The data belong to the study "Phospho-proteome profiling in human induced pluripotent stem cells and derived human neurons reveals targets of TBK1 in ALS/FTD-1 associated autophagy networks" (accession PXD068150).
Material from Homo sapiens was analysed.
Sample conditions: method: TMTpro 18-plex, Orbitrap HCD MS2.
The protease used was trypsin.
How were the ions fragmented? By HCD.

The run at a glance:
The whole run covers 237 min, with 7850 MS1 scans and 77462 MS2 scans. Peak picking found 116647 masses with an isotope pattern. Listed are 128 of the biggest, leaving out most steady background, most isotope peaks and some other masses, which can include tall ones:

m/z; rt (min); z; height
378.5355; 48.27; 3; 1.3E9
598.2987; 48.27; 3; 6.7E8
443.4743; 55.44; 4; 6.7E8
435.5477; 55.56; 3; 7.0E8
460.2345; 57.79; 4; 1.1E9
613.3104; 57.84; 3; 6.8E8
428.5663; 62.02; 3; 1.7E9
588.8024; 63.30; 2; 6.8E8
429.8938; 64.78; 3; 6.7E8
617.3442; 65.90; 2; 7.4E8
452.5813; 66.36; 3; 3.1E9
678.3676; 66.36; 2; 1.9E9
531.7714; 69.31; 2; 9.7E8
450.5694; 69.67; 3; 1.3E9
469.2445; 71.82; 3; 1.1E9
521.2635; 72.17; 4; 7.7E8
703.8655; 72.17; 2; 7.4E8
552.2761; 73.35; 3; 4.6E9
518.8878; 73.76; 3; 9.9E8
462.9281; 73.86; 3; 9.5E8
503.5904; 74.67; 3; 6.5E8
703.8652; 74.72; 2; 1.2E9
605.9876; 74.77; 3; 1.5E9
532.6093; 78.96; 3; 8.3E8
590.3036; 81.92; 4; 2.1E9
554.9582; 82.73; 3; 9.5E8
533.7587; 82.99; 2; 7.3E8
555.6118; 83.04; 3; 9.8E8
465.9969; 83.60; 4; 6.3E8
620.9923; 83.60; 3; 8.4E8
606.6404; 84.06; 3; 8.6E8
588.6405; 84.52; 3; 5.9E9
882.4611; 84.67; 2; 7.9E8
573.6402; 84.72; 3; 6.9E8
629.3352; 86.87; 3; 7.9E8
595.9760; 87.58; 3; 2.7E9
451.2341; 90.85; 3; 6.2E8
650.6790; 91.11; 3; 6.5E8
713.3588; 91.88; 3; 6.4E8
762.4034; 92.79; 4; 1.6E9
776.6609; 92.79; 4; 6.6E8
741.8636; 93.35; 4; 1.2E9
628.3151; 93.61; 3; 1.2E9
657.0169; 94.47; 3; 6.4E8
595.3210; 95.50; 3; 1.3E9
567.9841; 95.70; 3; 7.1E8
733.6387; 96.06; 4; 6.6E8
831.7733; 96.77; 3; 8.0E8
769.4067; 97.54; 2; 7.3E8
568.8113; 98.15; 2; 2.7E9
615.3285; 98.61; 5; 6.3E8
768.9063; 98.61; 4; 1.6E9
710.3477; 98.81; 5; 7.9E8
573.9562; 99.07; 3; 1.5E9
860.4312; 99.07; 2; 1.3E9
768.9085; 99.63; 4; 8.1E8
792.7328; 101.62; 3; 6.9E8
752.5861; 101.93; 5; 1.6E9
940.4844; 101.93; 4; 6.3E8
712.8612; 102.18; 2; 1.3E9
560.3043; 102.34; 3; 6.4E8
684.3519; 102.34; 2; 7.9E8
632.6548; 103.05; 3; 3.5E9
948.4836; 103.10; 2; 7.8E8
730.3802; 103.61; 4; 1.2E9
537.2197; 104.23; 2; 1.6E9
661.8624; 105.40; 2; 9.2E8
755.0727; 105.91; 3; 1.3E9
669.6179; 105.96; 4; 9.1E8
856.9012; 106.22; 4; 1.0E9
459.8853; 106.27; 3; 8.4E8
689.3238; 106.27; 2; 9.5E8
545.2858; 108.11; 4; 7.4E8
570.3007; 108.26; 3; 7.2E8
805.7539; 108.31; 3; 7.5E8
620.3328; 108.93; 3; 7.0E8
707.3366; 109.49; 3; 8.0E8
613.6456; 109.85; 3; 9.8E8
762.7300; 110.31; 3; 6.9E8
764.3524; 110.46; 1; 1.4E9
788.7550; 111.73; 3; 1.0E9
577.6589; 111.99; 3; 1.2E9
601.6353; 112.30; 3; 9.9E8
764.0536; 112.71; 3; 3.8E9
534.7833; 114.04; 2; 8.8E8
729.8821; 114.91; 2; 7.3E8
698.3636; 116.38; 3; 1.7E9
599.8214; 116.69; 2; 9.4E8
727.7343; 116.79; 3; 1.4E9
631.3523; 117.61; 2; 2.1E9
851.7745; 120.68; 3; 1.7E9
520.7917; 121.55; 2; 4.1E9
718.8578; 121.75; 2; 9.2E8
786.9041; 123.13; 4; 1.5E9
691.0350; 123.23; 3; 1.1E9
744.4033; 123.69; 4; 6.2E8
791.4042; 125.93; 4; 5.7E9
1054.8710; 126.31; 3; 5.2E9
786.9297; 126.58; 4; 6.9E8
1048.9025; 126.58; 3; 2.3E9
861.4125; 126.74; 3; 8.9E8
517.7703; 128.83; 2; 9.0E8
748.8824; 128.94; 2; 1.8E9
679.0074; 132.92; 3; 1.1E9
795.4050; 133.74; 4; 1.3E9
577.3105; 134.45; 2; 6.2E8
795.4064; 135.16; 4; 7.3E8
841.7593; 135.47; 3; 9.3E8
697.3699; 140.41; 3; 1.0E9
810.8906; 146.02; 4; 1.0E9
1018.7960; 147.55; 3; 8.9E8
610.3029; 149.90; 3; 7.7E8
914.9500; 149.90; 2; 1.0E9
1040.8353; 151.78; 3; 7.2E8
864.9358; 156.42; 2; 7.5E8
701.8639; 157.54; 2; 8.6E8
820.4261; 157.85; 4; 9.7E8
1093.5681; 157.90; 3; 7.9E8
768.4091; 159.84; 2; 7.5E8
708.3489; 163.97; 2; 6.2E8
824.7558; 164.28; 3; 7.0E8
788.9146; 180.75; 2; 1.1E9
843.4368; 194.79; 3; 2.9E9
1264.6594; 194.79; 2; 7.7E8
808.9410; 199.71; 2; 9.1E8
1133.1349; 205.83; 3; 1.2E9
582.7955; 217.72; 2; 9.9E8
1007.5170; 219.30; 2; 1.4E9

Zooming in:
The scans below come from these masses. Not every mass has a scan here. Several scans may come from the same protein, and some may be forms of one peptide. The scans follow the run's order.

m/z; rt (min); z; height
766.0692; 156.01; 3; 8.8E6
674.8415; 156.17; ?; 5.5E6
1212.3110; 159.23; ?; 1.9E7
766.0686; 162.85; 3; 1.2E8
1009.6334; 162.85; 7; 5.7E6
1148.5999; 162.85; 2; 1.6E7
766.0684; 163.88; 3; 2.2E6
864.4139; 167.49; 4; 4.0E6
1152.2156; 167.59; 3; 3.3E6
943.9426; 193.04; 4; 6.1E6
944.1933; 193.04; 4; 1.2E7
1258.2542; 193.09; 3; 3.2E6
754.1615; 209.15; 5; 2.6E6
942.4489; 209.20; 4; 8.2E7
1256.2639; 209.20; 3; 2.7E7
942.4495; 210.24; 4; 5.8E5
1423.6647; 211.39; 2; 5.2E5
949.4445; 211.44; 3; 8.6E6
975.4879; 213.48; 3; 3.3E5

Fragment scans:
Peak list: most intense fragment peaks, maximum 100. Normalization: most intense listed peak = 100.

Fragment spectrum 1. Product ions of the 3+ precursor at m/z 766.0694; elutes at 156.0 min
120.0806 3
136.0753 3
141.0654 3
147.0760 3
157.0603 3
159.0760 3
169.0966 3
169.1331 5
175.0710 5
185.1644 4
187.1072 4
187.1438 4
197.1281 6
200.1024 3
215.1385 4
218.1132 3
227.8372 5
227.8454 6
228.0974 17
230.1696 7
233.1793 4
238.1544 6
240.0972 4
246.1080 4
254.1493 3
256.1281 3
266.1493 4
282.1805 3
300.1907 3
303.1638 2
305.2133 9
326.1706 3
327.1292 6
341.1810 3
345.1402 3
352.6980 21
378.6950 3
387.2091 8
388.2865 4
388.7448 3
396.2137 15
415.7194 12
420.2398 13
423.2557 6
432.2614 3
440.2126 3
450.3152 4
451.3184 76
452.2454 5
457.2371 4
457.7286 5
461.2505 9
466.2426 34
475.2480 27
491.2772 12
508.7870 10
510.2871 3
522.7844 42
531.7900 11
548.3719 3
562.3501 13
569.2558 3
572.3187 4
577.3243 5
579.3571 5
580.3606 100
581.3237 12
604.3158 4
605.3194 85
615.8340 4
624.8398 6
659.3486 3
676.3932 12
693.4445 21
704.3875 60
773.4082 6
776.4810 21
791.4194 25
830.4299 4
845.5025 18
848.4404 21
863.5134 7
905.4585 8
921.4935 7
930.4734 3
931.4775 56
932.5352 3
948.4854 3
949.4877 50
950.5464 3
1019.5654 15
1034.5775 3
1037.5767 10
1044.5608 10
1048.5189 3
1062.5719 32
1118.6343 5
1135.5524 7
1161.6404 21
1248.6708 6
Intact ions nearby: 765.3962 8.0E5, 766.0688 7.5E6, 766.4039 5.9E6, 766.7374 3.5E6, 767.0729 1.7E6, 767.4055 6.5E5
Peptide matches:
  (+304.21)-DANVSGTLVSSST(+79.97)LEK(+304.21)	0.95
Peaks accounted for:
y2 580.3606
b3 605.3194
y1 451.3184
b4 704.3875
b7-H2O 931.4775
b7 949.4877
b8 1062.5719
b5 791.4194
b9 1161.6404
y3 693.4445
b6 848.4404
y4-H3PO4 776.4810
SGT-H2O internal 228.0974
b1 420.2398
y2-H2O 562.3501
b2 491.2772
a4 676.3932
b8-H2O 1044.5608
y7-H3PO4 1037.5767
tag ion 305.2133
y7 1135.5524
a7 921.4935
y5-H3PO4 863.5134
TL-H2O internal 197.1281
b5-H2O 773.4082
b10 1248.6708
a3 577.3243
SS internal 175.0710
VS internal 187.1072
SGT internal 246.1080
b6-H2O 830.4299
TL internal 215.1385
TL-CO internal 187.1438
SS-CO internal 147.0760
a8 1034.5775
VS-H2O internal 169.0966
GT internal 159.0760
y6 1048.5189
LVS internal 300.1907
SS-H2O internal 157.0603
LVS-H2O internal 282.1805
y15-NH3^2 930.4734
y6-H3PO4 950.5464
GT-H2O internal 141.0654
y4-H3PO4^2 388.7448
y5-H3PO4^2 432.2614

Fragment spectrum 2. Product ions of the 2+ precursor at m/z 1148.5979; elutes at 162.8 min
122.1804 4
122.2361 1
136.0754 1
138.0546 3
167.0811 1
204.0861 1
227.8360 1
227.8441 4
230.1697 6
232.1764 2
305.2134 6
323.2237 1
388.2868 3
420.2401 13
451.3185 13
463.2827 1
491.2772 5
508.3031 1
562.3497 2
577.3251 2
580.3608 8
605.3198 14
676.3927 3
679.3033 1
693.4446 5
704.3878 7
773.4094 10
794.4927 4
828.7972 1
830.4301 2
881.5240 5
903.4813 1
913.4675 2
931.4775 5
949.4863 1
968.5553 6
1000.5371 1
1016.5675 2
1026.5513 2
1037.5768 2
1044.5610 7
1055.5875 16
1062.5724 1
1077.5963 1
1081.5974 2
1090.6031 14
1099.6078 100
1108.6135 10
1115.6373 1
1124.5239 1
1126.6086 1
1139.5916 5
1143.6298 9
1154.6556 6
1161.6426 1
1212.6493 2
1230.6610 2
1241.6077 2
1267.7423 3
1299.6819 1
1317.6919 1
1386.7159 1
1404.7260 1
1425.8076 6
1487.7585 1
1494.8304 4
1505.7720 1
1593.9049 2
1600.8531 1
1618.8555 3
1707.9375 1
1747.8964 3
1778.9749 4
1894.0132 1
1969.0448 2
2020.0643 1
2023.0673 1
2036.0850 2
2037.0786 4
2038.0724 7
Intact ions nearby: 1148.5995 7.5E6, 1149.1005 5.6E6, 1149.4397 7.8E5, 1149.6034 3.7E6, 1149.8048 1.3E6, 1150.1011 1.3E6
The same neutral mass as scan 1, at another charge, but 7 min later. A modification may sit on another residue here, which would move the fragments between the two sites. Shared peaks include scan 1's b1, b2, b3, b4, y1, y2 and y3.
Peptide matches:
  (+304.21)-DANVS(+79.97)GTLVSSSTLEK(+304.21)	0.99
Peaks accounted for:
parent-H3PO4^2 1099.6078
y7 1055.5875
b3 605.3198
y1 451.3185
b1 420.2401
b5-H3PO4 773.4094
b9-H3PO4 1143.6298
y2 580.3608
b4 704.3878
b8-H3PO4 1044.5610
tag ion 305.2134
y8 1154.6556
y6 968.5553
y11 1425.8076
b2 491.2772
b7-H3PO4 931.4775
y5 881.5240
parent-H2O^2 1139.5916
y3 693.4446
y12-H3PO4 1494.8304
y4 794.4927
y15-H3PO4 1778.9749
y9 1267.7423
b15-H3PO4 1747.8964
a4 676.3927
b14-H3PO4 1618.8555
b10-H3PO4 1230.6610
a3 577.3251
b9 1241.6077
b6-H3PO4 830.4301
y13-H3PO4 1593.9049
y7-H2O 1037.5768
y2-H2O 562.3497
y14-H3PO4 1707.9375
a2 463.2827
b12-H3PO4 1404.7260
b11-H3PO4 1317.6919
b8-H2O 1124.5239
b13-H3PO4 1505.7720

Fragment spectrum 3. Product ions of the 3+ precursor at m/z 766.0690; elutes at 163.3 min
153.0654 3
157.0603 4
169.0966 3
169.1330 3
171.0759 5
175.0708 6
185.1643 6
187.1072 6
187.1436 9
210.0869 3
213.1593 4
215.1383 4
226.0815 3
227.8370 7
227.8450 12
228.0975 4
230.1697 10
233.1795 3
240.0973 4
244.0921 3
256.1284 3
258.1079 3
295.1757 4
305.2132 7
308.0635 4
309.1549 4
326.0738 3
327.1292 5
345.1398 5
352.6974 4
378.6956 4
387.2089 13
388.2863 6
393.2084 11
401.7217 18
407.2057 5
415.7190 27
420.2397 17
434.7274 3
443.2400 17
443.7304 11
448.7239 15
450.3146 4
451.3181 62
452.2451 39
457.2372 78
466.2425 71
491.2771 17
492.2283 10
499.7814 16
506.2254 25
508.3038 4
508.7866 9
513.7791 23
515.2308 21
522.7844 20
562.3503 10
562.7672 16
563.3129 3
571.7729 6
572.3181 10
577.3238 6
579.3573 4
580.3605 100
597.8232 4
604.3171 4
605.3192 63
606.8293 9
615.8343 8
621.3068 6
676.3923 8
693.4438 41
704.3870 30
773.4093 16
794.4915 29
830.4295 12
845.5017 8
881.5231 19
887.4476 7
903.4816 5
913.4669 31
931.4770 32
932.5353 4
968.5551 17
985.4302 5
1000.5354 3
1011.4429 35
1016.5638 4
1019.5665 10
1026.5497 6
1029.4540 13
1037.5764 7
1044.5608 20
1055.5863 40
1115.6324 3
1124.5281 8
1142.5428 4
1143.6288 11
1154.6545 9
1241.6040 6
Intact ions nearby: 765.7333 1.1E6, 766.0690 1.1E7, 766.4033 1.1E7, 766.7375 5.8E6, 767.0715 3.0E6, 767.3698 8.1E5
Same precursor as scan 1, but 7 min later. A modification may sit on another residue here, which would move the fragments between the two sites. Shared peaks include scan 1's b1, b2, b3, b4, y1, y2 and y3.
Peptide matches:
  (+304.21)-DANVS(+79.97)GTLVSSSTLEK(+304.21)	0.99
Peaks accounted for:
y2 580.3605
b3 605.3192
y1 451.3181
y3 693.4438
y7 1055.5863
b7-H2O 1011.4429
b7-H3PO4 931.4770
b4 704.3870
y4 794.4915
b8-H3PO4 1044.5608
y5 881.5231
b2 491.2771
b1 420.2397
y6 968.5551
b5-H3PO4 773.4093
b7 1029.4540
b6-H3PO4 830.4295
b9-H3PO4 1143.6288
y2-H2O 562.3503
TL-CO internal 187.1436
y8 1154.6545
a4 676.3923
b8-H2O 1124.5281
y7-H2O 1037.5764
tag ion 305.2132
SS internal 175.0708
a3 577.3238
LV-CO internal 185.1643
VS internal 187.1072
b9 1241.6040
LV internal 213.1593
S(+79.97)GT-H2O internal 308.0635
TL internal 215.1383
b8 1142.5428
SS-H2O internal 157.0603
S(+79.97)GT internal 326.0738
VS-H2O internal 169.0966

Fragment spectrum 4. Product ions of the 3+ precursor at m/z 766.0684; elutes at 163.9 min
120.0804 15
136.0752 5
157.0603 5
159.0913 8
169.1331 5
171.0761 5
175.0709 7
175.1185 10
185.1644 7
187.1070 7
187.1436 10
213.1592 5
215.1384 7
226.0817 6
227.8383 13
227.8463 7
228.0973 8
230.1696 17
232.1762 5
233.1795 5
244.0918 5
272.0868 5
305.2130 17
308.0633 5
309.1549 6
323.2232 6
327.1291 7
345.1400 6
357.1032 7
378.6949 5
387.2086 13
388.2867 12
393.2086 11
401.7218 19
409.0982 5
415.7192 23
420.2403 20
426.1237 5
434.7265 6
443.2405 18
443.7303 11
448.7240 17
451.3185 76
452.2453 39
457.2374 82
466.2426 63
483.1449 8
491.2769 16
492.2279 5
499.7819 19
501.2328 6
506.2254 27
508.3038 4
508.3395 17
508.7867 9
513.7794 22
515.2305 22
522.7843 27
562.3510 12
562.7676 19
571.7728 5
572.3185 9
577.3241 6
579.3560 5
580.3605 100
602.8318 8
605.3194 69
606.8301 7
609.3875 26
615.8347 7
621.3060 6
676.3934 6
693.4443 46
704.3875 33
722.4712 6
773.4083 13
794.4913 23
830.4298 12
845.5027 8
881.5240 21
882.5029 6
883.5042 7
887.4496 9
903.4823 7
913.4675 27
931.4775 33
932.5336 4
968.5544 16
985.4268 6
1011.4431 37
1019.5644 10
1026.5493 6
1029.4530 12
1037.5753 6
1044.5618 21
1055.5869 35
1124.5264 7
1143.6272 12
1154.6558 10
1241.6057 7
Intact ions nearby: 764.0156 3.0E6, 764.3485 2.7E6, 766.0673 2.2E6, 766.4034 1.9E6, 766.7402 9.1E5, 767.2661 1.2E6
Same precursor as scan 3. The peaks in common include scan 3's y1, y2, y3, y4, y5, y6, y7 and y8.
Peptide matches:
  (+304.21)-DANVS(+79.97)GTLVSSSTLEK(+304.21)	0.99
Peaks accounted for:
y2 580.3605
y1 451.3185
b3 605.3194
y3 693.4443
b7-H2O 1011.4431
y7 1055.5869
b4 704.3875
b7-H3PO4 931.4775
y4 794.4913
y5 881.5240
b8-H3PO4 1044.5618
b1 420.2403
tag ion 305.2130
y6 968.5544
b2 491.2769
b5-H3PO4 773.4083
b7 1029.4530
b9-H3PO4 1143.6272
y2-H2O 562.3510
b6-H3PO4 830.4298
TL-CO internal 187.1436
y8 1154.6558
TL internal 215.1384
VS internal 187.1070
SS internal 175.0709
b9 1241.6057
b8-H2O 1124.5264
LV-CO internal 185.1644
y7-H2O 1037.5753
a3 577.3241
a4 676.3934
SS-H2O internal 157.0603
LV internal 213.1592

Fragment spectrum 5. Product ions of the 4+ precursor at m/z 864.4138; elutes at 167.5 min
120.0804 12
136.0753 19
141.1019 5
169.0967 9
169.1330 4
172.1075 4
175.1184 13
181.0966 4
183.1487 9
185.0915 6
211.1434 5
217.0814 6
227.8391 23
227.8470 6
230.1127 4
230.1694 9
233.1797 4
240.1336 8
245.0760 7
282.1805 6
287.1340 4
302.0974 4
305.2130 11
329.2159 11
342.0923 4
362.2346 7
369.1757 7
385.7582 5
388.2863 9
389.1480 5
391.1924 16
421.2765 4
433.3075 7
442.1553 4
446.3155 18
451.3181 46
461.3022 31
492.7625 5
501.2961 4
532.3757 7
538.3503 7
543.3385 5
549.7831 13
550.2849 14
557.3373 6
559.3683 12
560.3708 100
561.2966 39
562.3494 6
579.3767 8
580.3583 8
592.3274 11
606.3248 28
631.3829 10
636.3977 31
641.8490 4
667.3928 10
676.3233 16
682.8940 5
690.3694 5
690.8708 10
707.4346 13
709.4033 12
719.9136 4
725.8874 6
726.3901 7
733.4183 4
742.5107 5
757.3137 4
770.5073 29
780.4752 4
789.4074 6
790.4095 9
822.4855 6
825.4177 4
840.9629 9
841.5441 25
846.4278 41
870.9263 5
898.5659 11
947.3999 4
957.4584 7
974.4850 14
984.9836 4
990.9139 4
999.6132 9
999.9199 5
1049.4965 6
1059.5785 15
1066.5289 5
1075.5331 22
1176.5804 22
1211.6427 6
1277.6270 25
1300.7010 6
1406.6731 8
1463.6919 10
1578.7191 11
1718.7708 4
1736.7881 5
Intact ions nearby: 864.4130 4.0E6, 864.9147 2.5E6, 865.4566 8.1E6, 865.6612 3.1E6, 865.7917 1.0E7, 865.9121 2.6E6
Peptide matches:
  (+304.21)-RS(+79.97)TGVVNIPAAEC(+57.02)LDEYEDDEAGQK(+304.21)	0.55
  (+304.21)-RST(+79.97)GVVNIPAAEC(+57.02)LDEYEDDEAGQK(+304.21)	0.45
Peaks accounted for, assuming the first:
y1 451.3181
y3 636.3977
b8^2 606.3248
imm(Y) 136.0753
b7^2+i 550.2849
b7^2 549.7831
y4 707.4346
tag ion 305.2130
b3-H3PO4 631.3829
b12^2 790.4095
y2 579.3767
b11^2+i 726.3901
y1-H2O 433.3075
y7-NH3 1049.4965
b8 1211.6427
y2-NH3 562.3494
b11^2 725.8874
b8-H3PO4^2 557.3373
b6^2 492.7625
y7 1066.5289
b10^2 690.3694

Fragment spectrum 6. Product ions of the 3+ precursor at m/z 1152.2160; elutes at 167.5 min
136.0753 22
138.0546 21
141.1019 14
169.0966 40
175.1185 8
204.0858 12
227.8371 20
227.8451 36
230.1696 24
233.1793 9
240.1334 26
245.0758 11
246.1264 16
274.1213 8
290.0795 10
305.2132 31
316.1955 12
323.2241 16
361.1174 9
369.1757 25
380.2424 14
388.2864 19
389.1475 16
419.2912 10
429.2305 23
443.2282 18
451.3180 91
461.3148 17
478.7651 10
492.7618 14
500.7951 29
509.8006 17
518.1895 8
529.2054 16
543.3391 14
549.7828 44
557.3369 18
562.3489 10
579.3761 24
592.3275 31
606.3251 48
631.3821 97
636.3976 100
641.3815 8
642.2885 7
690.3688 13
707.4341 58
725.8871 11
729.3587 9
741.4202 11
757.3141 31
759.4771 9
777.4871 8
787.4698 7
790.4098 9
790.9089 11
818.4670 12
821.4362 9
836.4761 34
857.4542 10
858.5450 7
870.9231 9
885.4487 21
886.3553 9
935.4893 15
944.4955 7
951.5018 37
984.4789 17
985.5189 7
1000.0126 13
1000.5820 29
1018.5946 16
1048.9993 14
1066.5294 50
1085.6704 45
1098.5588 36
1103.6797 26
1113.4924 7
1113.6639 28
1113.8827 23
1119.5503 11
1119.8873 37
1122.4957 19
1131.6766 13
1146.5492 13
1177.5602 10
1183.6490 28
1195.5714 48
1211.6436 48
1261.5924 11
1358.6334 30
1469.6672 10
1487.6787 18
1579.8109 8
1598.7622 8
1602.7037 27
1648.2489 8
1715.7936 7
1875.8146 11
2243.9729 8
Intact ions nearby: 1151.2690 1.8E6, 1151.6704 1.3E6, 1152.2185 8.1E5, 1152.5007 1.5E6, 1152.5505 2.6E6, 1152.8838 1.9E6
Peptide matches:
  (+304.21)-RS(+79.97)TGVVNIPAAEC(+57.02)LDEYEDDEAGQK(+304.21)	0.75
  (+304.21)-RST(+79.97)GVVNIPAAEC(+57.02)LDEYEDDEAGQK(+304.21)	0.20
Peaks accounted for, assuming the first:
y3 636.3976
b3-H3PO4 631.3821
y1 451.3180
y4 707.4341
y7 1066.5294
b8 1211.6436
y8 1195.5714
b8^2 606.3251
b7^2 549.7828
PA internal 169.0966
y6 951.5018
parent-H3PO4^3+i 1119.8873
b7 1098.5588
y5 836.4761
tag ion 305.2132
y9 1358.6334
b7-H3PO4 1000.5820
b7-H3PO4^2 500.7951
b8-H3PO4 1113.6639
a8 1183.6490
y11 1602.7037
PAA internal 240.1334
PAAE internal 369.1757
y2 579.3761
imm(Y) 136.0753
b5 885.4487
y17^2 1122.4957
b8-H3PO4^2 557.3369
b5^2 443.2282
y10 1487.6787
b15^2 984.4789
b1 461.3148
PAAEC(+57.02) internal 529.2054
C(+57.02)LD internal 389.1475
C(+57.02)L-CO internal 246.1264
b15-H3PO4^2 935.4893
b6^2 492.7618
PA-CO internal 141.1019
b16^2 1048.9993
b16-H3PO4^2 1000.0126
b10^2 690.3688
y5-H2O 818.4670
b3-H3PO4^2 316.1955
b11^2 725.8871
y13 1875.8146
b12-H3PO4^2 741.4202
parent-H3PO4^3 1119.5503
b12^2+i 790.9089
DE internal 245.0758
y8-H2O 1177.5602
y2-NH3 562.3489
EC(+57.02) internal 290.0795
y10-H2O 1469.6672
a5 857.4542
b12^2 790.4098
b3 729.3587
AEC(+57.02) internal 361.1174
b13-H3PO4^2 821.4362
b12 1579.8109
EC(+57.02)LD internal 518.1895
y17 2243.9729
b10-H3PO4^2 641.3815
C(+57.02)L internal 274.1213
PAAEC(+57.02)L internal 642.2885
y12 1715.7936
b5-H3PO4 787.4698
y17-H2O^2 1113.4924

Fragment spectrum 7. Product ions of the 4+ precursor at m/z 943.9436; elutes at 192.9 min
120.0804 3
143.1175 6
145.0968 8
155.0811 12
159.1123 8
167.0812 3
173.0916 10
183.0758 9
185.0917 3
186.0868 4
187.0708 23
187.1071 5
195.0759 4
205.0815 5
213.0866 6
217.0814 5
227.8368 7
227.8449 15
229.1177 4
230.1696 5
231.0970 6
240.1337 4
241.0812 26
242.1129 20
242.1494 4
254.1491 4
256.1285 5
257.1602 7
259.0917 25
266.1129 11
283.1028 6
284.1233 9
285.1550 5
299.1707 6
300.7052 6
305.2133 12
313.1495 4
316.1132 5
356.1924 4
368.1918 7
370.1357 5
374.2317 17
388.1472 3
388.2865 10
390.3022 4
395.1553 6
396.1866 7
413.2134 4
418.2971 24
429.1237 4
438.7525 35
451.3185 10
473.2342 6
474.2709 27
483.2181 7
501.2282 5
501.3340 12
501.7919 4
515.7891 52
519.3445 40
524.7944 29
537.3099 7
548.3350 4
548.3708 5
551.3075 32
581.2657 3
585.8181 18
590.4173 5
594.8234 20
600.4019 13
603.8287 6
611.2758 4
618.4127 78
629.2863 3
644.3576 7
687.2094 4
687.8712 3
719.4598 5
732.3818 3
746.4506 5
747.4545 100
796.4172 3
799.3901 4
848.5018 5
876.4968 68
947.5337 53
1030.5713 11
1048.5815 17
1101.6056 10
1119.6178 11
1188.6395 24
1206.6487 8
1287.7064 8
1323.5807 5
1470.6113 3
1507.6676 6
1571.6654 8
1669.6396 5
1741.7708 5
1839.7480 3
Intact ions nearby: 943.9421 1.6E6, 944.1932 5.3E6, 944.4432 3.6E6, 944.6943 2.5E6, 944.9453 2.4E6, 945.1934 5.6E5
Peptide matches:
  (+304.21)-LTVEEATASVSEGGGLQGITM(+15.99)K(+304.21)DS(+79.97)DEEEEG	0.85
  (+304.21)-LTVEEATASVSEGGGLQGIT(+79.97)M(+15.99)K(+304.21)DSDEEEEG	0.05
Peaks accounted for, assuming the first:
b4 747.4545
b3 618.4127
b5 876.4968
b6 947.5337
b2 519.3445
EE-H2O internal 241.0812
EE internal 259.0917
b1 418.2971
b9-H2O 1188.6395
y2-H2O 187.0708
b7 1048.5815
b3-H2O 600.4019
AT-H2O internal 155.0811
tag ion 305.2133
b2-H2O 501.3340
b7-H2O 1030.5713
b8 1119.6178
AT internal 173.0916
b8-H2O 1101.6056
AT-CO internal 145.0968
b10-H2O 1287.7064
SV-CO internal 159.1123
b9 1206.6487
y11-H3PO4 1571.6654
EE-CO internal 231.0970
GLQ internal 299.1707
a4 719.4598
y2 205.0815
y11 1669.6396
a3 590.4173
a5 848.5018
y13-H3PO4 1741.7708
SV internal 187.1071
SE internal 217.0814
GGGL internal 285.1550
y3-H2O 316.1132
y9-H3PO4 1323.5807
VE internal 229.1177
QG internal 186.0868
a1 390.3022
LQ internal 242.1494
K(+304.21)D internal 548.3350
GGLQ internal 356.1924
TM(+15.99)K(+304.21)D internal 796.4172
y13 1839.7480
y10-H3PO4 1470.6113

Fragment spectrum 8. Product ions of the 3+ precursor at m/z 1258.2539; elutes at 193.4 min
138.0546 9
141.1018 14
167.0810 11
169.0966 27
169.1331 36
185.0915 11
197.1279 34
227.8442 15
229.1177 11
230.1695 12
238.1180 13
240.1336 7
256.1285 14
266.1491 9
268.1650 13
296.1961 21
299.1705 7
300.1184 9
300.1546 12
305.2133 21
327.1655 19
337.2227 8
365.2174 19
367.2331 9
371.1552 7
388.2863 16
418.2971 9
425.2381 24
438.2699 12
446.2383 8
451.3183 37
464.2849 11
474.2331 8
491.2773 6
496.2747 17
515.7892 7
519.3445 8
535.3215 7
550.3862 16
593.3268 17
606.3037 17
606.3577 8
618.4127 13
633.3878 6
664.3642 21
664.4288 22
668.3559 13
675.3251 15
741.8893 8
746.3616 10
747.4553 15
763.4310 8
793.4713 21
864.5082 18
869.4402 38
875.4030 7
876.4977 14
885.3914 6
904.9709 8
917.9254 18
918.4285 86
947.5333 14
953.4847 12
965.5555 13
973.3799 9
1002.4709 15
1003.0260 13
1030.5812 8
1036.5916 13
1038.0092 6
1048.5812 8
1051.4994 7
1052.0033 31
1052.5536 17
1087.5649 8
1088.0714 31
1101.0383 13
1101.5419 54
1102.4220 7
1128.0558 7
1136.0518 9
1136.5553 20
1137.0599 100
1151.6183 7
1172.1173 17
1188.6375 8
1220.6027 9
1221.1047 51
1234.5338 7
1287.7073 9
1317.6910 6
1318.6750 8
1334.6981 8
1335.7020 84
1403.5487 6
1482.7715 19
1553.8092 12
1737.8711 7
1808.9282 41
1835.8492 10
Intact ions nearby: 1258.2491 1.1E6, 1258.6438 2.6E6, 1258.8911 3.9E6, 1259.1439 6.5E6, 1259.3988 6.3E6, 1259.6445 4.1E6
Peptide matches:
  (+304.21)-LTVEEATASVSEGGGLQGITM(+15.99)K(+304.21)DS(+79.97)DEEEEG	0.40
  (+304.21)-LTVEEATAS(+79.97)VSEGGGLQGITM(+15.99)K(+304.21)DSDEEEEG	0.25
  (+304.21)-LTVEEATASVSEGGGLQGIT(+79.97)M(+15.99)K(+304.21)DSDEEEEG	0.10
  (+304.21)-LTVEEATASVS(+79.97)EGGGLQGITM(+15.99)K(+304.21)DSDEEEEG	0.05
Peaks accounted for, assuming the first:
tag ion 305.2133
b4 747.4553
b6 947.5333
b5 876.4977
b3 618.4127
b10-H2O 1287.7073
b1 418.2971
b7 1048.5812
b2 519.3445
b9-H2O 1188.6375
y9-H2O 1403.5487

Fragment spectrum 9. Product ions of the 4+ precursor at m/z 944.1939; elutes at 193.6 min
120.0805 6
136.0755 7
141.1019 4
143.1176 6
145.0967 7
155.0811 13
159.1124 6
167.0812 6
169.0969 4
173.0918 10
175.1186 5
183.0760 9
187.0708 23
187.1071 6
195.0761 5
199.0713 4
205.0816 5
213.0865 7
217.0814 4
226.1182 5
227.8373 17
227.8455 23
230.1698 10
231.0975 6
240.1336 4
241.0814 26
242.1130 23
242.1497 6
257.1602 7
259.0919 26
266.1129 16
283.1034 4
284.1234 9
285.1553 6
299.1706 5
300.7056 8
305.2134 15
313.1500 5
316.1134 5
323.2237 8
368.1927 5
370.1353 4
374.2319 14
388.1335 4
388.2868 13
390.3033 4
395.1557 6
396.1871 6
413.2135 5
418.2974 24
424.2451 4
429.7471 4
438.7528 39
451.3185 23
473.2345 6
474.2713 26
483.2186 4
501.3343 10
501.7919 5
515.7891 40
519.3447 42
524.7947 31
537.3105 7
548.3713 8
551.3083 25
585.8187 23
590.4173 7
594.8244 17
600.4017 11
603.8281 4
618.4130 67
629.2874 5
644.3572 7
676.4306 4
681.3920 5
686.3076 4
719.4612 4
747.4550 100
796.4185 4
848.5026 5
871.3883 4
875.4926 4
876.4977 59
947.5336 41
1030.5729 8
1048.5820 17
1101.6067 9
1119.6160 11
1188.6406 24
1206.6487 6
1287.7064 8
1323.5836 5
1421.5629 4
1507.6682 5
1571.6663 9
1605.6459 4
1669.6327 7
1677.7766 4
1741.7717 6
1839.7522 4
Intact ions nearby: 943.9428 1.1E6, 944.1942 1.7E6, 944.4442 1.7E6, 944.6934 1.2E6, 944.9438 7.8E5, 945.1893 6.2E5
Peptide matches:
  (+304.21)-LTVEEATASVSEGGGLQGITM(+15.99)K(+304.21)DS(+79.97)DEEEEG via the M+1 peak	0.85
Peaks accounted for:
b4 747.4550
b3 618.4130
b5 876.4977
b2 519.3447
b6 947.5336
EE internal 259.0919
EE-H2O internal 241.0814
b1 418.2974
b9-H2O 1188.6406
y2-H2O 187.0708
b7 1048.5820
tag ion 305.2134
AT-H2O internal 155.0811
b8 1119.6160
b3-H2O 600.4017
AT internal 173.0918
b2-H2O 501.3343
y11-H3PO4 1571.6663
b8-H2O 1101.6067
b7-H2O 1030.5729
b10-H2O 1287.7064
y11 1669.6327
a3 590.4173
AT-CO internal 145.0967
GGGL internal 285.1553
SV internal 187.1071
EE-CO internal 231.0975
b9 1206.6487
LQ internal 242.1497
SV-CO internal 159.1124
y13-H3PO4 1741.7717
GLQ internal 299.1706
y3-H2O 316.1134
y9-H3PO4 1323.5836
TM(+15.99)K(+304.21) internal 681.3920
y2 205.0816
a5 848.5026
y9 1421.5629
EEE internal 388.1335
a1 390.3033
SE internal 217.0814
y13 1839.7522
SV-H2O internal 169.0969
TM(+15.99)K(+304.21)D internal 796.4185
a4 719.4612
SE-H2O internal 199.0713
y13-H3PO4^2 871.3883
y11-CH4SO 1605.6459

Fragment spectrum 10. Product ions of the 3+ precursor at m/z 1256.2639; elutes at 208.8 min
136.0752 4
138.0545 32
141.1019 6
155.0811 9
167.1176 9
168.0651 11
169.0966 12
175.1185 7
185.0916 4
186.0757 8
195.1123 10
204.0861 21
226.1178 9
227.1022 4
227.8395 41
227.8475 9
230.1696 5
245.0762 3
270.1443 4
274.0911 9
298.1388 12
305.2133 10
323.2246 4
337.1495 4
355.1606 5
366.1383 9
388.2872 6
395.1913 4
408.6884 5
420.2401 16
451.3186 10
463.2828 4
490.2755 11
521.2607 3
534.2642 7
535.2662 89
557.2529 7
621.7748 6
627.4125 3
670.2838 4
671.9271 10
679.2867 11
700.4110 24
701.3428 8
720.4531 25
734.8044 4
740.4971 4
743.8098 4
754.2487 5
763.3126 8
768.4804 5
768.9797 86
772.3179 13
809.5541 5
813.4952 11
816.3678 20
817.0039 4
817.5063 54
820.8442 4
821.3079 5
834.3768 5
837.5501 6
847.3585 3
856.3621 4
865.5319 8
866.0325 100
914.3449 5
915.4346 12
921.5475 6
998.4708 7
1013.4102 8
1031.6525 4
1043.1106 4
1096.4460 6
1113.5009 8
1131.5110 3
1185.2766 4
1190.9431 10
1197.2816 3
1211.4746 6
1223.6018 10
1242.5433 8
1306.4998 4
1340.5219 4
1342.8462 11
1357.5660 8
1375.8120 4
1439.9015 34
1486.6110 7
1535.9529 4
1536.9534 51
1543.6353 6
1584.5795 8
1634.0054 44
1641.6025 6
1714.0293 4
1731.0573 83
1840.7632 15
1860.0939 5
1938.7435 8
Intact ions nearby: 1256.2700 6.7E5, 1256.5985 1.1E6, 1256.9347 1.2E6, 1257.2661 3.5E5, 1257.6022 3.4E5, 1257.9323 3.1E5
Peptide matches:
  (+304.21)-DDPS(+79.97)DVT(+79.97)DEDEGPAEPPPPPK(+304.21)LPLPAFR	0.99
Peaks accounted for:
y13^2 866.0325
b2 535.2662
y11^2 768.9797
y13 1731.0573
y12^2 817.5063
y11 1536.9534
y12 1634.0054
y10 1439.9015
y10^2 720.4531
y6 700.4110
b5-H3PO4 816.3678
b1 420.2401
PAE internal 298.1388
b6-H3PO4 915.4346
PA internal 169.0966
y4 490.2755
y9 1342.8462
y7 813.4952
parent-H3PO4^3 1223.6018
y9^2 671.9271
PP internal 195.1123
tag ion 305.2133
GP internal 155.0811
PP-CO internal 167.1176
GPA internal 226.1178
b15-H3PO4 1938.7435
b6 1013.4102
b4-H3PO4 701.3428
b11-H3PO4 1584.5795
y1 175.1185
PA-CO internal 141.1019
b8-H3PO4 1211.4746
PPPK(+304.21)L internal 837.5501
b7-H3PO4 1096.4460
y14-H2O^2 921.5475
b12-H3PO4 1641.6025
y14 1860.0939
b5 914.3449
EGPA internal 355.1606
b9-H3PO4 1340.5219
EP internal 227.1022
PAEP internal 395.1913
PPK(+304.21)L internal 740.4971
y13-NH3 1714.0293
y17^2 1043.1106
PPK(+304.21) internal 627.4125
DE internal 245.0762

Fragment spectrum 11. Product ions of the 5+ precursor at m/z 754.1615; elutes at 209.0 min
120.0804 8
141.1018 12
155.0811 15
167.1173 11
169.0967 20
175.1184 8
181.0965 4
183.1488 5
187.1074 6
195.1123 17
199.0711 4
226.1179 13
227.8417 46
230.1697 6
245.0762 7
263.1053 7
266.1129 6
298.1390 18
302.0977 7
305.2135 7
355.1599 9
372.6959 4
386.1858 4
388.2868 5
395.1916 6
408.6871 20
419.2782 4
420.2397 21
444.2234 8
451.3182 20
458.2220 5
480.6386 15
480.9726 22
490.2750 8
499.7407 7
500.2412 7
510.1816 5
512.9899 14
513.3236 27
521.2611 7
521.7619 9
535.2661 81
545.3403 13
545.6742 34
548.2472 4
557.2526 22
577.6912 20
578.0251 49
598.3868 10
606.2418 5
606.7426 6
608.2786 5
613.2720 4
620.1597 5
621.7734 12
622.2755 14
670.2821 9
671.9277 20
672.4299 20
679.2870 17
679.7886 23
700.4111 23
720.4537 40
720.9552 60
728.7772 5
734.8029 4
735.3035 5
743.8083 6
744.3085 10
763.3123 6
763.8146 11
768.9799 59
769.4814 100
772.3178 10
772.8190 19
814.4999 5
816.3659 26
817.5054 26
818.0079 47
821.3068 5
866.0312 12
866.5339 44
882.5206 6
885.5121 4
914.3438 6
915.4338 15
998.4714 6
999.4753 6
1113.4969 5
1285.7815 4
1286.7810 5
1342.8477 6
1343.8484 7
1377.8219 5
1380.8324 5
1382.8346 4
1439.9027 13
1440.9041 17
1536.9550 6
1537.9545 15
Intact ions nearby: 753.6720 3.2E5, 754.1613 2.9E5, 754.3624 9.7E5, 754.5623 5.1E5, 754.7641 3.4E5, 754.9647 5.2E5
The same neutral mass as scan 10, at another charge and at about the same time. Recurring here: that scan's y9, y9^2, y10, y10^2, y11, y11^2, y12^2 and y13^2.
Peptide matches:
  (+304.21)-DDPS(+79.97)DVT(+79.97)DEDEGPAEPPPPPK(+304.21)LPLPAFR	0.90
Peaks accounted for:
y11^2+i 769.4814
b2 535.2661
y10^2+i 720.9552
y11^2 768.9799
y12^2+i 818.0079
y10^2 720.4537
b5-H3PO4 816.3659
y12^2 817.5054
y6 700.4111
y10^3+i 480.9726
b1 420.2397
y9^2+i 672.4299
y9^2 671.9277
y13^3 577.6912
PAE internal 298.1390
y10+i 1440.9041
y10^3 480.6386
b6-H3PO4 915.4338
y11^3 512.9899
y10 1439.9027
y12^3 545.3403
GPA internal 226.1179
y13^2 866.0312
EGPA internal 355.1599
imm(F) 120.0804
y4 490.2750
y1 175.1184
y9+i 1343.8484
tag ion 305.2135
DEG internal 302.0977
y11 1536.9550
b5 914.3438
y9 1342.8477
PAEP internal 395.1916

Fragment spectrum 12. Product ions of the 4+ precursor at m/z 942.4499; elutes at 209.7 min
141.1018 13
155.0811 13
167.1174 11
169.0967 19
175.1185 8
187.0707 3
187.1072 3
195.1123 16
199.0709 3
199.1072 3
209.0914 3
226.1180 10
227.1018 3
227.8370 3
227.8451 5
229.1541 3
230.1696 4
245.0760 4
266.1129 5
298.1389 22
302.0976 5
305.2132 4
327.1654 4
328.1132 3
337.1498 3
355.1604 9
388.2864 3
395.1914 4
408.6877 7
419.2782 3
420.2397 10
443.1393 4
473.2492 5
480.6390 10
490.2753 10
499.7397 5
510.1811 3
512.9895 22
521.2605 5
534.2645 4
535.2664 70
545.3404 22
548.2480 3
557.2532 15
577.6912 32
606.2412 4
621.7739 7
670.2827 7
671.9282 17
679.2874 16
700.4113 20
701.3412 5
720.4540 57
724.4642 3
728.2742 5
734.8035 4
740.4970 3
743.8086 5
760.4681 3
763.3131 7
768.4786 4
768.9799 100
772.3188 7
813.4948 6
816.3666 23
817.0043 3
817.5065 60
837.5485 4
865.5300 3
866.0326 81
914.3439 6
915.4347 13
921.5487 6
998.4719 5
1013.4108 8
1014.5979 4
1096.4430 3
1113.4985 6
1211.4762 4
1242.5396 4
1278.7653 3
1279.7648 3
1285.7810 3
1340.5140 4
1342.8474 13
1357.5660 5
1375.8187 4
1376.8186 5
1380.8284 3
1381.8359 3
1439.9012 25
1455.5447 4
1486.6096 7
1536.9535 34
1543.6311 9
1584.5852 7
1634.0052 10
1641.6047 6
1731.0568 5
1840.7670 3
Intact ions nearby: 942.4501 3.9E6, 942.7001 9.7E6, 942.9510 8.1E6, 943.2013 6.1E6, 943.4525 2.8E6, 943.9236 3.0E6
The same neutral mass as scan 10, at another charge. The peaks in common include that scan's y10, y10^2, y11, y11^2, y12, y12^2, y13 and y13^2.
Peptide matches:
  (+304.21)-DDPS(+79.97)DVT(+79.97)DEDEGPAEPPPPPK(+304.21)LPLPAFR	0.99
Peaks accounted for:
y11^2 768.9799
y13^2 866.0326
b2 535.2664
y12^2 817.5065
y10^2 720.4540
y11 1536.9535
y13^3 577.6912
y10 1439.9012
b5-H3PO4 816.3666
y12^3 545.3404
y11^3 512.9895
PAE internal 298.1389
y6 700.4113
PA internal 169.0967
y9^2 671.9282
PP internal 195.1123
y9 1342.8474
PA-CO internal 141.1018
GP internal 155.0811
b6-H3PO4 915.4347
PP-CO internal 167.1174
y10^3 480.6390
GPA internal 226.1180
y12 1634.0052
b1 420.2397
y4 490.2753
EGPA internal 355.1604
y1 175.1185
b6 1013.4108
b11-H3PO4 1584.5852
b5 914.3439
y7 813.4948
y14-H2O^2 921.5487
b12-H3PO4 1641.6047
y13 1731.0568
b4-H3PO4 701.3412
DEG internal 302.0976
y4-NH3 473.2492
y16^2 1014.5979
b8-H3PO4 1211.4762
PPPK(+304.21)L internal 837.5485
DE internal 245.0760
b9-H3PO4 1340.5140
b10-H3PO4 1455.5447
PAEP internal 395.1914
tag ion 305.2132
EP internal 227.1018
b7-H3PO4 1096.4430
EP-CO internal 199.1072
EP-H2O internal 209.0914
PPK(+304.21)L internal 740.4970
y11-NH3^2 760.4681
PPPK(+304.21) internal 724.4642
EG internal 187.0707

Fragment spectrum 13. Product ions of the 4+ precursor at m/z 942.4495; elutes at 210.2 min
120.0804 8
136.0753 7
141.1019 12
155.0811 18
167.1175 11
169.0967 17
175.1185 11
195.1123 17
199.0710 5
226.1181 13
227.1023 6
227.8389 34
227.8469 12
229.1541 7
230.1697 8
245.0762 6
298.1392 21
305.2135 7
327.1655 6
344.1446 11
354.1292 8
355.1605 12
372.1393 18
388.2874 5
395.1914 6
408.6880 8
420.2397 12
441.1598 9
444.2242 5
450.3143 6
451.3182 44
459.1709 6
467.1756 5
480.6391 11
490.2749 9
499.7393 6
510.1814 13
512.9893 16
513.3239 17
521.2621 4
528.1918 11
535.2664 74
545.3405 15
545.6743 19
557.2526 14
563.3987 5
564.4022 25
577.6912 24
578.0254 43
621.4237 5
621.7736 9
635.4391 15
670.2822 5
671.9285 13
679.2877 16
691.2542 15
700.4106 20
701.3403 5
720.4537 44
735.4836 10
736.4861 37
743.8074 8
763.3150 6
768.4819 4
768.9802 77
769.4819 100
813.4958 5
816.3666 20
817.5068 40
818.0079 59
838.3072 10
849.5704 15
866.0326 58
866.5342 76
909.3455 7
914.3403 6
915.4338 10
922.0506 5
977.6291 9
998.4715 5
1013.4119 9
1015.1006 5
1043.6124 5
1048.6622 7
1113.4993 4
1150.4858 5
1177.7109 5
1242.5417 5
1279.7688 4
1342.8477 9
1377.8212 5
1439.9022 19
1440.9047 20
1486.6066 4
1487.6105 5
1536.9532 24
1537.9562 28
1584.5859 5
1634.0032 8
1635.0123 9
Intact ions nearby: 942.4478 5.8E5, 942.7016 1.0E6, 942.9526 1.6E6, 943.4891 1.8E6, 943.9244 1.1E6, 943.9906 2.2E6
The same neutral mass as scan 10, in a different charge state. Recurring here: scan 10's y9^2, y10, y10^2, y11, y11^2, y12, y12^2 and y13^2.
Peptide matches:
  (+304.21)-DDPS(+79.97)DVT(+79.97)DEDEGPAEPPPPPK(+304.21)LPLPAFR	0.99
Peaks accounted for:
y11^2+i 769.4819
y11^2 768.9802
y13^2+i 866.5342
b2 535.2664
y12^2+i 818.0079
y13^2 866.0326
y10^2 720.4537
y13^3+i 578.0254
y12^2 817.5068
y11+i 1537.9562
y11 1536.9532
y13^3 577.6912
PAE internal 298.1392
y10+i 1440.9047
y6 700.4106
b5-H3PO4 816.3666
y12^3+i 545.6743
y10 1439.9022
y11^3+i 513.3239
y11^3 512.9893
y12^3 545.3405
GPA internal 226.1181
y9^2 671.9285
EGPA internal 355.1605
b1 420.2397
y10^3 480.6391
y1 175.1185
b6-H3PO4 915.4338
y12+i 1635.0123
b6 1013.4119
y4 490.2749
y9 1342.8477
imm(F) 120.0804
y12 1634.0032
tag ion 305.2135
PAEP internal 395.1914
b5 914.3403
y7 813.4958
b4-H3PO4 701.3403
b11-H3PO4 1584.5859

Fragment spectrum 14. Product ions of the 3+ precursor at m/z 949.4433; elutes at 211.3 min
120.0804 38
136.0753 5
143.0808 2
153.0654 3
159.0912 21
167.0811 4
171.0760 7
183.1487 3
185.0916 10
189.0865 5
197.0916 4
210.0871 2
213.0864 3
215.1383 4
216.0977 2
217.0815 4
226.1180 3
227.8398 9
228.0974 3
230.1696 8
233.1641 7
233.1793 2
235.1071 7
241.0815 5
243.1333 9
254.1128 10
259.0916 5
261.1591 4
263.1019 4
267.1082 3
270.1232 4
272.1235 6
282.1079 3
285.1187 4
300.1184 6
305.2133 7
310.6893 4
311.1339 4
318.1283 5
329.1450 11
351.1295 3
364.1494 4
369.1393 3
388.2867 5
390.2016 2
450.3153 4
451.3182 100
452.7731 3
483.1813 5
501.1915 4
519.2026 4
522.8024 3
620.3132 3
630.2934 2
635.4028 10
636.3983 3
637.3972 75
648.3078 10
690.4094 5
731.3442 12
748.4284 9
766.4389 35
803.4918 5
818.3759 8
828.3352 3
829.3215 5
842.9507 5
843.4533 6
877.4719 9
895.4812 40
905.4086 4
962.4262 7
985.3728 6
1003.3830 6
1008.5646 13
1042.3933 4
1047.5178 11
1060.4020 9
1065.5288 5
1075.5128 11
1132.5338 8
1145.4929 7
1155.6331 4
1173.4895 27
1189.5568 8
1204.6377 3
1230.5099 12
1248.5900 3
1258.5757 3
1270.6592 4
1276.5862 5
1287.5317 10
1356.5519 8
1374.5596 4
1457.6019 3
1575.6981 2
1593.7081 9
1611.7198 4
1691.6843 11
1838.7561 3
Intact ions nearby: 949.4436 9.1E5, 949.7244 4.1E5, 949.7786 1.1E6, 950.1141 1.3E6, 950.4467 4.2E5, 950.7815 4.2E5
Peptide matches:
  (+42.01)-ATGGYRT(+79.97)SSGLGGSTTDFLEEWK(+304.21)	0.95
Peaks accounted for:
y1 451.3182
y2 637.3972
y4 895.4812
imm(F) 120.0804
y3 766.4389
b11 1173.4895
imm(W) 159.0912
y5 1008.5646
b7-H3PO4 731.3442
b12 1230.5099
b17 1691.6843
b4 329.1450
b11-H3PO4 1075.5128
b3-H2O 254.1128
b6 648.3078
b13 1287.5317
LE internal 243.1333
b10 1060.4020
y4-H2O 877.4719
y3-H2O 748.4284
b17-H3PO4 1593.7081
b14-H2O 1356.5519
b13-H3PO4 1189.5568
b12-H3PO4 1132.5338
b8-H3PO4 818.3759
b10-H3PO4 962.4262
FL-CO internal 233.1641
a11 1145.4929
tag ion 305.2133
ST-H2O internal 171.0760
DF-CO internal 235.1071
TTD-H2O internal 300.1184
b9-H2O 985.3728
b9 1003.3830
b3 272.1235
TTD internal 318.1283
EE internal 259.0916
b14-H3PO4 1276.5862
EE-H2O internal 241.0815
imm(Y) 136.0753
b7 829.3215
ST internal 189.0865
y2-NH3^2 310.6893
FL internal 261.1591
TD internal 217.0815
b10-H2O 1042.3933
LE-CO internal 215.1383
b9-H3PO4 905.4086
DF internal 263.1019
y6 1155.6331
b2-H2O 197.0916
b4-H2O 311.1339
y7 1270.6592
b14 1374.5596
TDF internal 364.1494
b18 1838.7561
b15-H2O 1457.6019
a6 620.3132
TGG internal 216.0977
FLE internal 390.2016
b6-H2O 630.2934

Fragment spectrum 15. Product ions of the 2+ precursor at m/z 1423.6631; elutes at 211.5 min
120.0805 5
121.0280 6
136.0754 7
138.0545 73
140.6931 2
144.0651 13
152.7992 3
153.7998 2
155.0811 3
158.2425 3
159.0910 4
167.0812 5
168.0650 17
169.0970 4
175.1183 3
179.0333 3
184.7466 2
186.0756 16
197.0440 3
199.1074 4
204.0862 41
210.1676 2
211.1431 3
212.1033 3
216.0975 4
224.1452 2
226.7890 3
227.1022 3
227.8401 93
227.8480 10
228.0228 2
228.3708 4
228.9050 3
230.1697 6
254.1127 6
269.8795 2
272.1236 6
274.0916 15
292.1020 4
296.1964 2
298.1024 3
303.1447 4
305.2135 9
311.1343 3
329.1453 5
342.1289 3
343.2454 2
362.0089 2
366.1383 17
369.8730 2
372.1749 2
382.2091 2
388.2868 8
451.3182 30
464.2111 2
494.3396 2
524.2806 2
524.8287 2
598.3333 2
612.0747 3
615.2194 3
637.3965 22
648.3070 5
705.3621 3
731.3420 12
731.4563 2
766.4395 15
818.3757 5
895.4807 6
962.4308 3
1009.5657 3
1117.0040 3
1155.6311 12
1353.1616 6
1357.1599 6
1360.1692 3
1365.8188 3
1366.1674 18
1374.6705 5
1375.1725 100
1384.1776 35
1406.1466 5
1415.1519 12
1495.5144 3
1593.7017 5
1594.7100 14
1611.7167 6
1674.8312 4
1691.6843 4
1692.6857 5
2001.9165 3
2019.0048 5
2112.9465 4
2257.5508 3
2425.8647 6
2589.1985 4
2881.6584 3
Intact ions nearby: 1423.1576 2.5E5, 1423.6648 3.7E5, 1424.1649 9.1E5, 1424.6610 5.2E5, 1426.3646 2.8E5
Peptide matches:
  (+42.01)-ATGGYRT(+79.97)SSGLGGSTTDFLEEWK(+304.21)	0.40
  (+42.01)-ATGGYRTS(+79.97)SGLGGSTTDFLEEWK(+304.21)	0.20
  (+42.01)-ATGGYRTSS(+79.97)GLGGSTTDFLEEWK(+304.21)	0.10
  (+42.01)-ATGGYRTSSGLGGS(+79.97)TTDFLEEWK(+304.21)	0.10
Peaks accounted for, assuming the first:
y1 451.3182
y2 637.3965
y3 766.4395
parent-NH3^2 1415.1519
b7-H3PO4 731.3420
y6 1155.6311
tag ion 305.2135
imm(Y) 136.0754
b3-H2O 254.1127
y4 895.4807
b3 272.1236
parent-H3PO4^2 1374.6705
b17-H3PO4 1593.7017
imm(F) 120.0805
b6 648.3070
b17+i 1692.6857
b4 329.1453
b8-H3PO4 818.3757
b17 1691.6843
TGG internal 216.0975
imm(W) 159.0910
b4-H2O 311.1343
b10-H3PO4 962.4308
LEE internal 372.1749

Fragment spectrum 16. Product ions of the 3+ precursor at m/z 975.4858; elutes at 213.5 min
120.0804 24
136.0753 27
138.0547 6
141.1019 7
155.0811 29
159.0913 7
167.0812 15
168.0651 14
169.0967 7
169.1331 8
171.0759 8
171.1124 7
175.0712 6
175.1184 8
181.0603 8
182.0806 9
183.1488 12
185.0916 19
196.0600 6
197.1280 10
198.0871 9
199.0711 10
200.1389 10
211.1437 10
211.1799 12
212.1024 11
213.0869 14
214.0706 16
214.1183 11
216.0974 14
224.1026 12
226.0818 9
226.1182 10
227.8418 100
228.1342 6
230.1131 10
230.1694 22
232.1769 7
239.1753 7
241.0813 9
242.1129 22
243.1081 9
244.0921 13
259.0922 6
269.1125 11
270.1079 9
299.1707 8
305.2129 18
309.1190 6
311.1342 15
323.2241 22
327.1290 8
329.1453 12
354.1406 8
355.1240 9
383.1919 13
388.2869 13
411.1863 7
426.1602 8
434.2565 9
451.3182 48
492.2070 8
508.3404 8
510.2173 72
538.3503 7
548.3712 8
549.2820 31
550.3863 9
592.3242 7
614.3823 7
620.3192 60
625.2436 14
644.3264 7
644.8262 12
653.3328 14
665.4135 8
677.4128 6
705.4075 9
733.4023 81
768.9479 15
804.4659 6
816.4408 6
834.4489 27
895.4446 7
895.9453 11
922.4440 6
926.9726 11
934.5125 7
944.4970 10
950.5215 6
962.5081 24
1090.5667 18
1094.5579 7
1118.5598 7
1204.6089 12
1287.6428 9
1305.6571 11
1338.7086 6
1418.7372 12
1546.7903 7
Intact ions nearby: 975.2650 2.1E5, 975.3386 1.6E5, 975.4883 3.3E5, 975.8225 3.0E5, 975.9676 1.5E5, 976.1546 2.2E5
Peptide matches:
  (+304.21)-EDAITQQNTIQNEAVNLLDPGSSY	0.99
Peaks accounted for:
b4 733.4023
y5 510.2173
b3 620.3192
b2 549.2820
b5 834.4489
imm(Y) 136.0753
b6 962.5081
PGS internal 242.1129
b7 1090.5667
tag ion 305.2129
y6 625.2436
LDPG internal 383.1919
b8 1204.6089
PGS-H2O internal 224.1026
b10 1418.7372
PGSS internal 329.1453
y2 269.1125
b9 1305.6571
b6-H2O 944.4970
DPG internal 270.1079
a4 705.4075
y1 182.0806
b9-H2O 1287.6428
b1 434.2565
y5-H2O 492.2070
a6 934.5125
a3 592.3242
b11 1546.7903
b5-H2O 816.4408

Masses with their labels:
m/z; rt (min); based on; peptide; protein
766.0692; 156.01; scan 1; (+304.21)-DANVSGTLVSSST(+79.97)LEK(+304.21); PAWR
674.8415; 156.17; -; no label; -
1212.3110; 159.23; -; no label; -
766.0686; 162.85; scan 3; (+304.21)-DANVS(+79.97)GTLVSSSTLEK(+304.21); PAWR
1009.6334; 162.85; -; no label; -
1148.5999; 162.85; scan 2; (+304.21)-DANVS(+79.97)GTLVSSSTLEK(+304.21); PAWR
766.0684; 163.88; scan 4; (+304.21)-DANVS(+79.97)GTLVSSSTLEK(+304.21); PAWR
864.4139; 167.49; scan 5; (+304.21)-RS(+79.97)TGVVNIPAAEC(+57.02)LDEYEDDEAGQK(+304.21) (site uncertain); PAWR
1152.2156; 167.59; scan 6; (+304.21)-RS(+79.97)TGVVNIPAAEC(+57.02)LDEYEDDEAGQK(+304.21) (site uncertain); PAWR
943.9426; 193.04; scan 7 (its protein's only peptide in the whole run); (+304.21)-LTVEEATASVSEGGGLQGITM(+15.99)K(+304.21)DS(+79.97)DEEEEG (site uncertain); CADPS2 (rests on one peptide)
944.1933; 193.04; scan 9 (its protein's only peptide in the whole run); (+304.21)-LTVEEATASVSEGGGLQGITM(+15.99)K(+304.21)DS(+79.97)DEEEEG via the M+1 peak; CADPS2 (rests on one peptide)
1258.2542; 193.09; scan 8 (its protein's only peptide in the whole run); (+304.21)-LTVEEATASVSEGGGLQGITM(+15.99)K(+304.21)DS(+79.97)DEEEEG (site uncertain); CADPS2 (rests on one peptide)
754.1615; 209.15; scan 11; (+304.21)-DDPS(+79.97)DVT(+79.97)DEDEGPAEPPPPPK(+304.21)LPLPAFR; RABL6
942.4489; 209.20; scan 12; (+304.21)-DDPS(+79.97)DVT(+79.97)DEDEGPAEPPPPPK(+304.21)LPLPAFR; RABL6
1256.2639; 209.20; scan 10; (+304.21)-DDPS(+79.97)DVT(+79.97)DEDEGPAEPPPPPK(+304.21)LPLPAFR; RABL6
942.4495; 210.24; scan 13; (+304.21)-DDPS(+79.97)DVT(+79.97)DEDEGPAEPPPPPK(+304.21)LPLPAFR; RABL6
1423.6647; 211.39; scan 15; (+42.01)-ATGGYRT(+79.97)SSGLGGSTTDFLEEWK(+304.21) (site uncertain); PAWR
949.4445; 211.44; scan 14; (+42.01)-ATGGYRT(+79.97)SSGLGGSTTDFLEEWK(+304.21); PAWR
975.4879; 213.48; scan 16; (+304.21)-EDAITQQNTIQNEAVNLLDPGSSY; PAWR

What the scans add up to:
- Scans 1, 2, 3, 4, 5, 6, 14, 15 and 16: 4 peptides of PRKC apoptosis WT1 regulator protein (PAWR, Q96IZ0). These scans cover residues 2-24, 161-185, 190-213 and 255-270 of its 340 residues.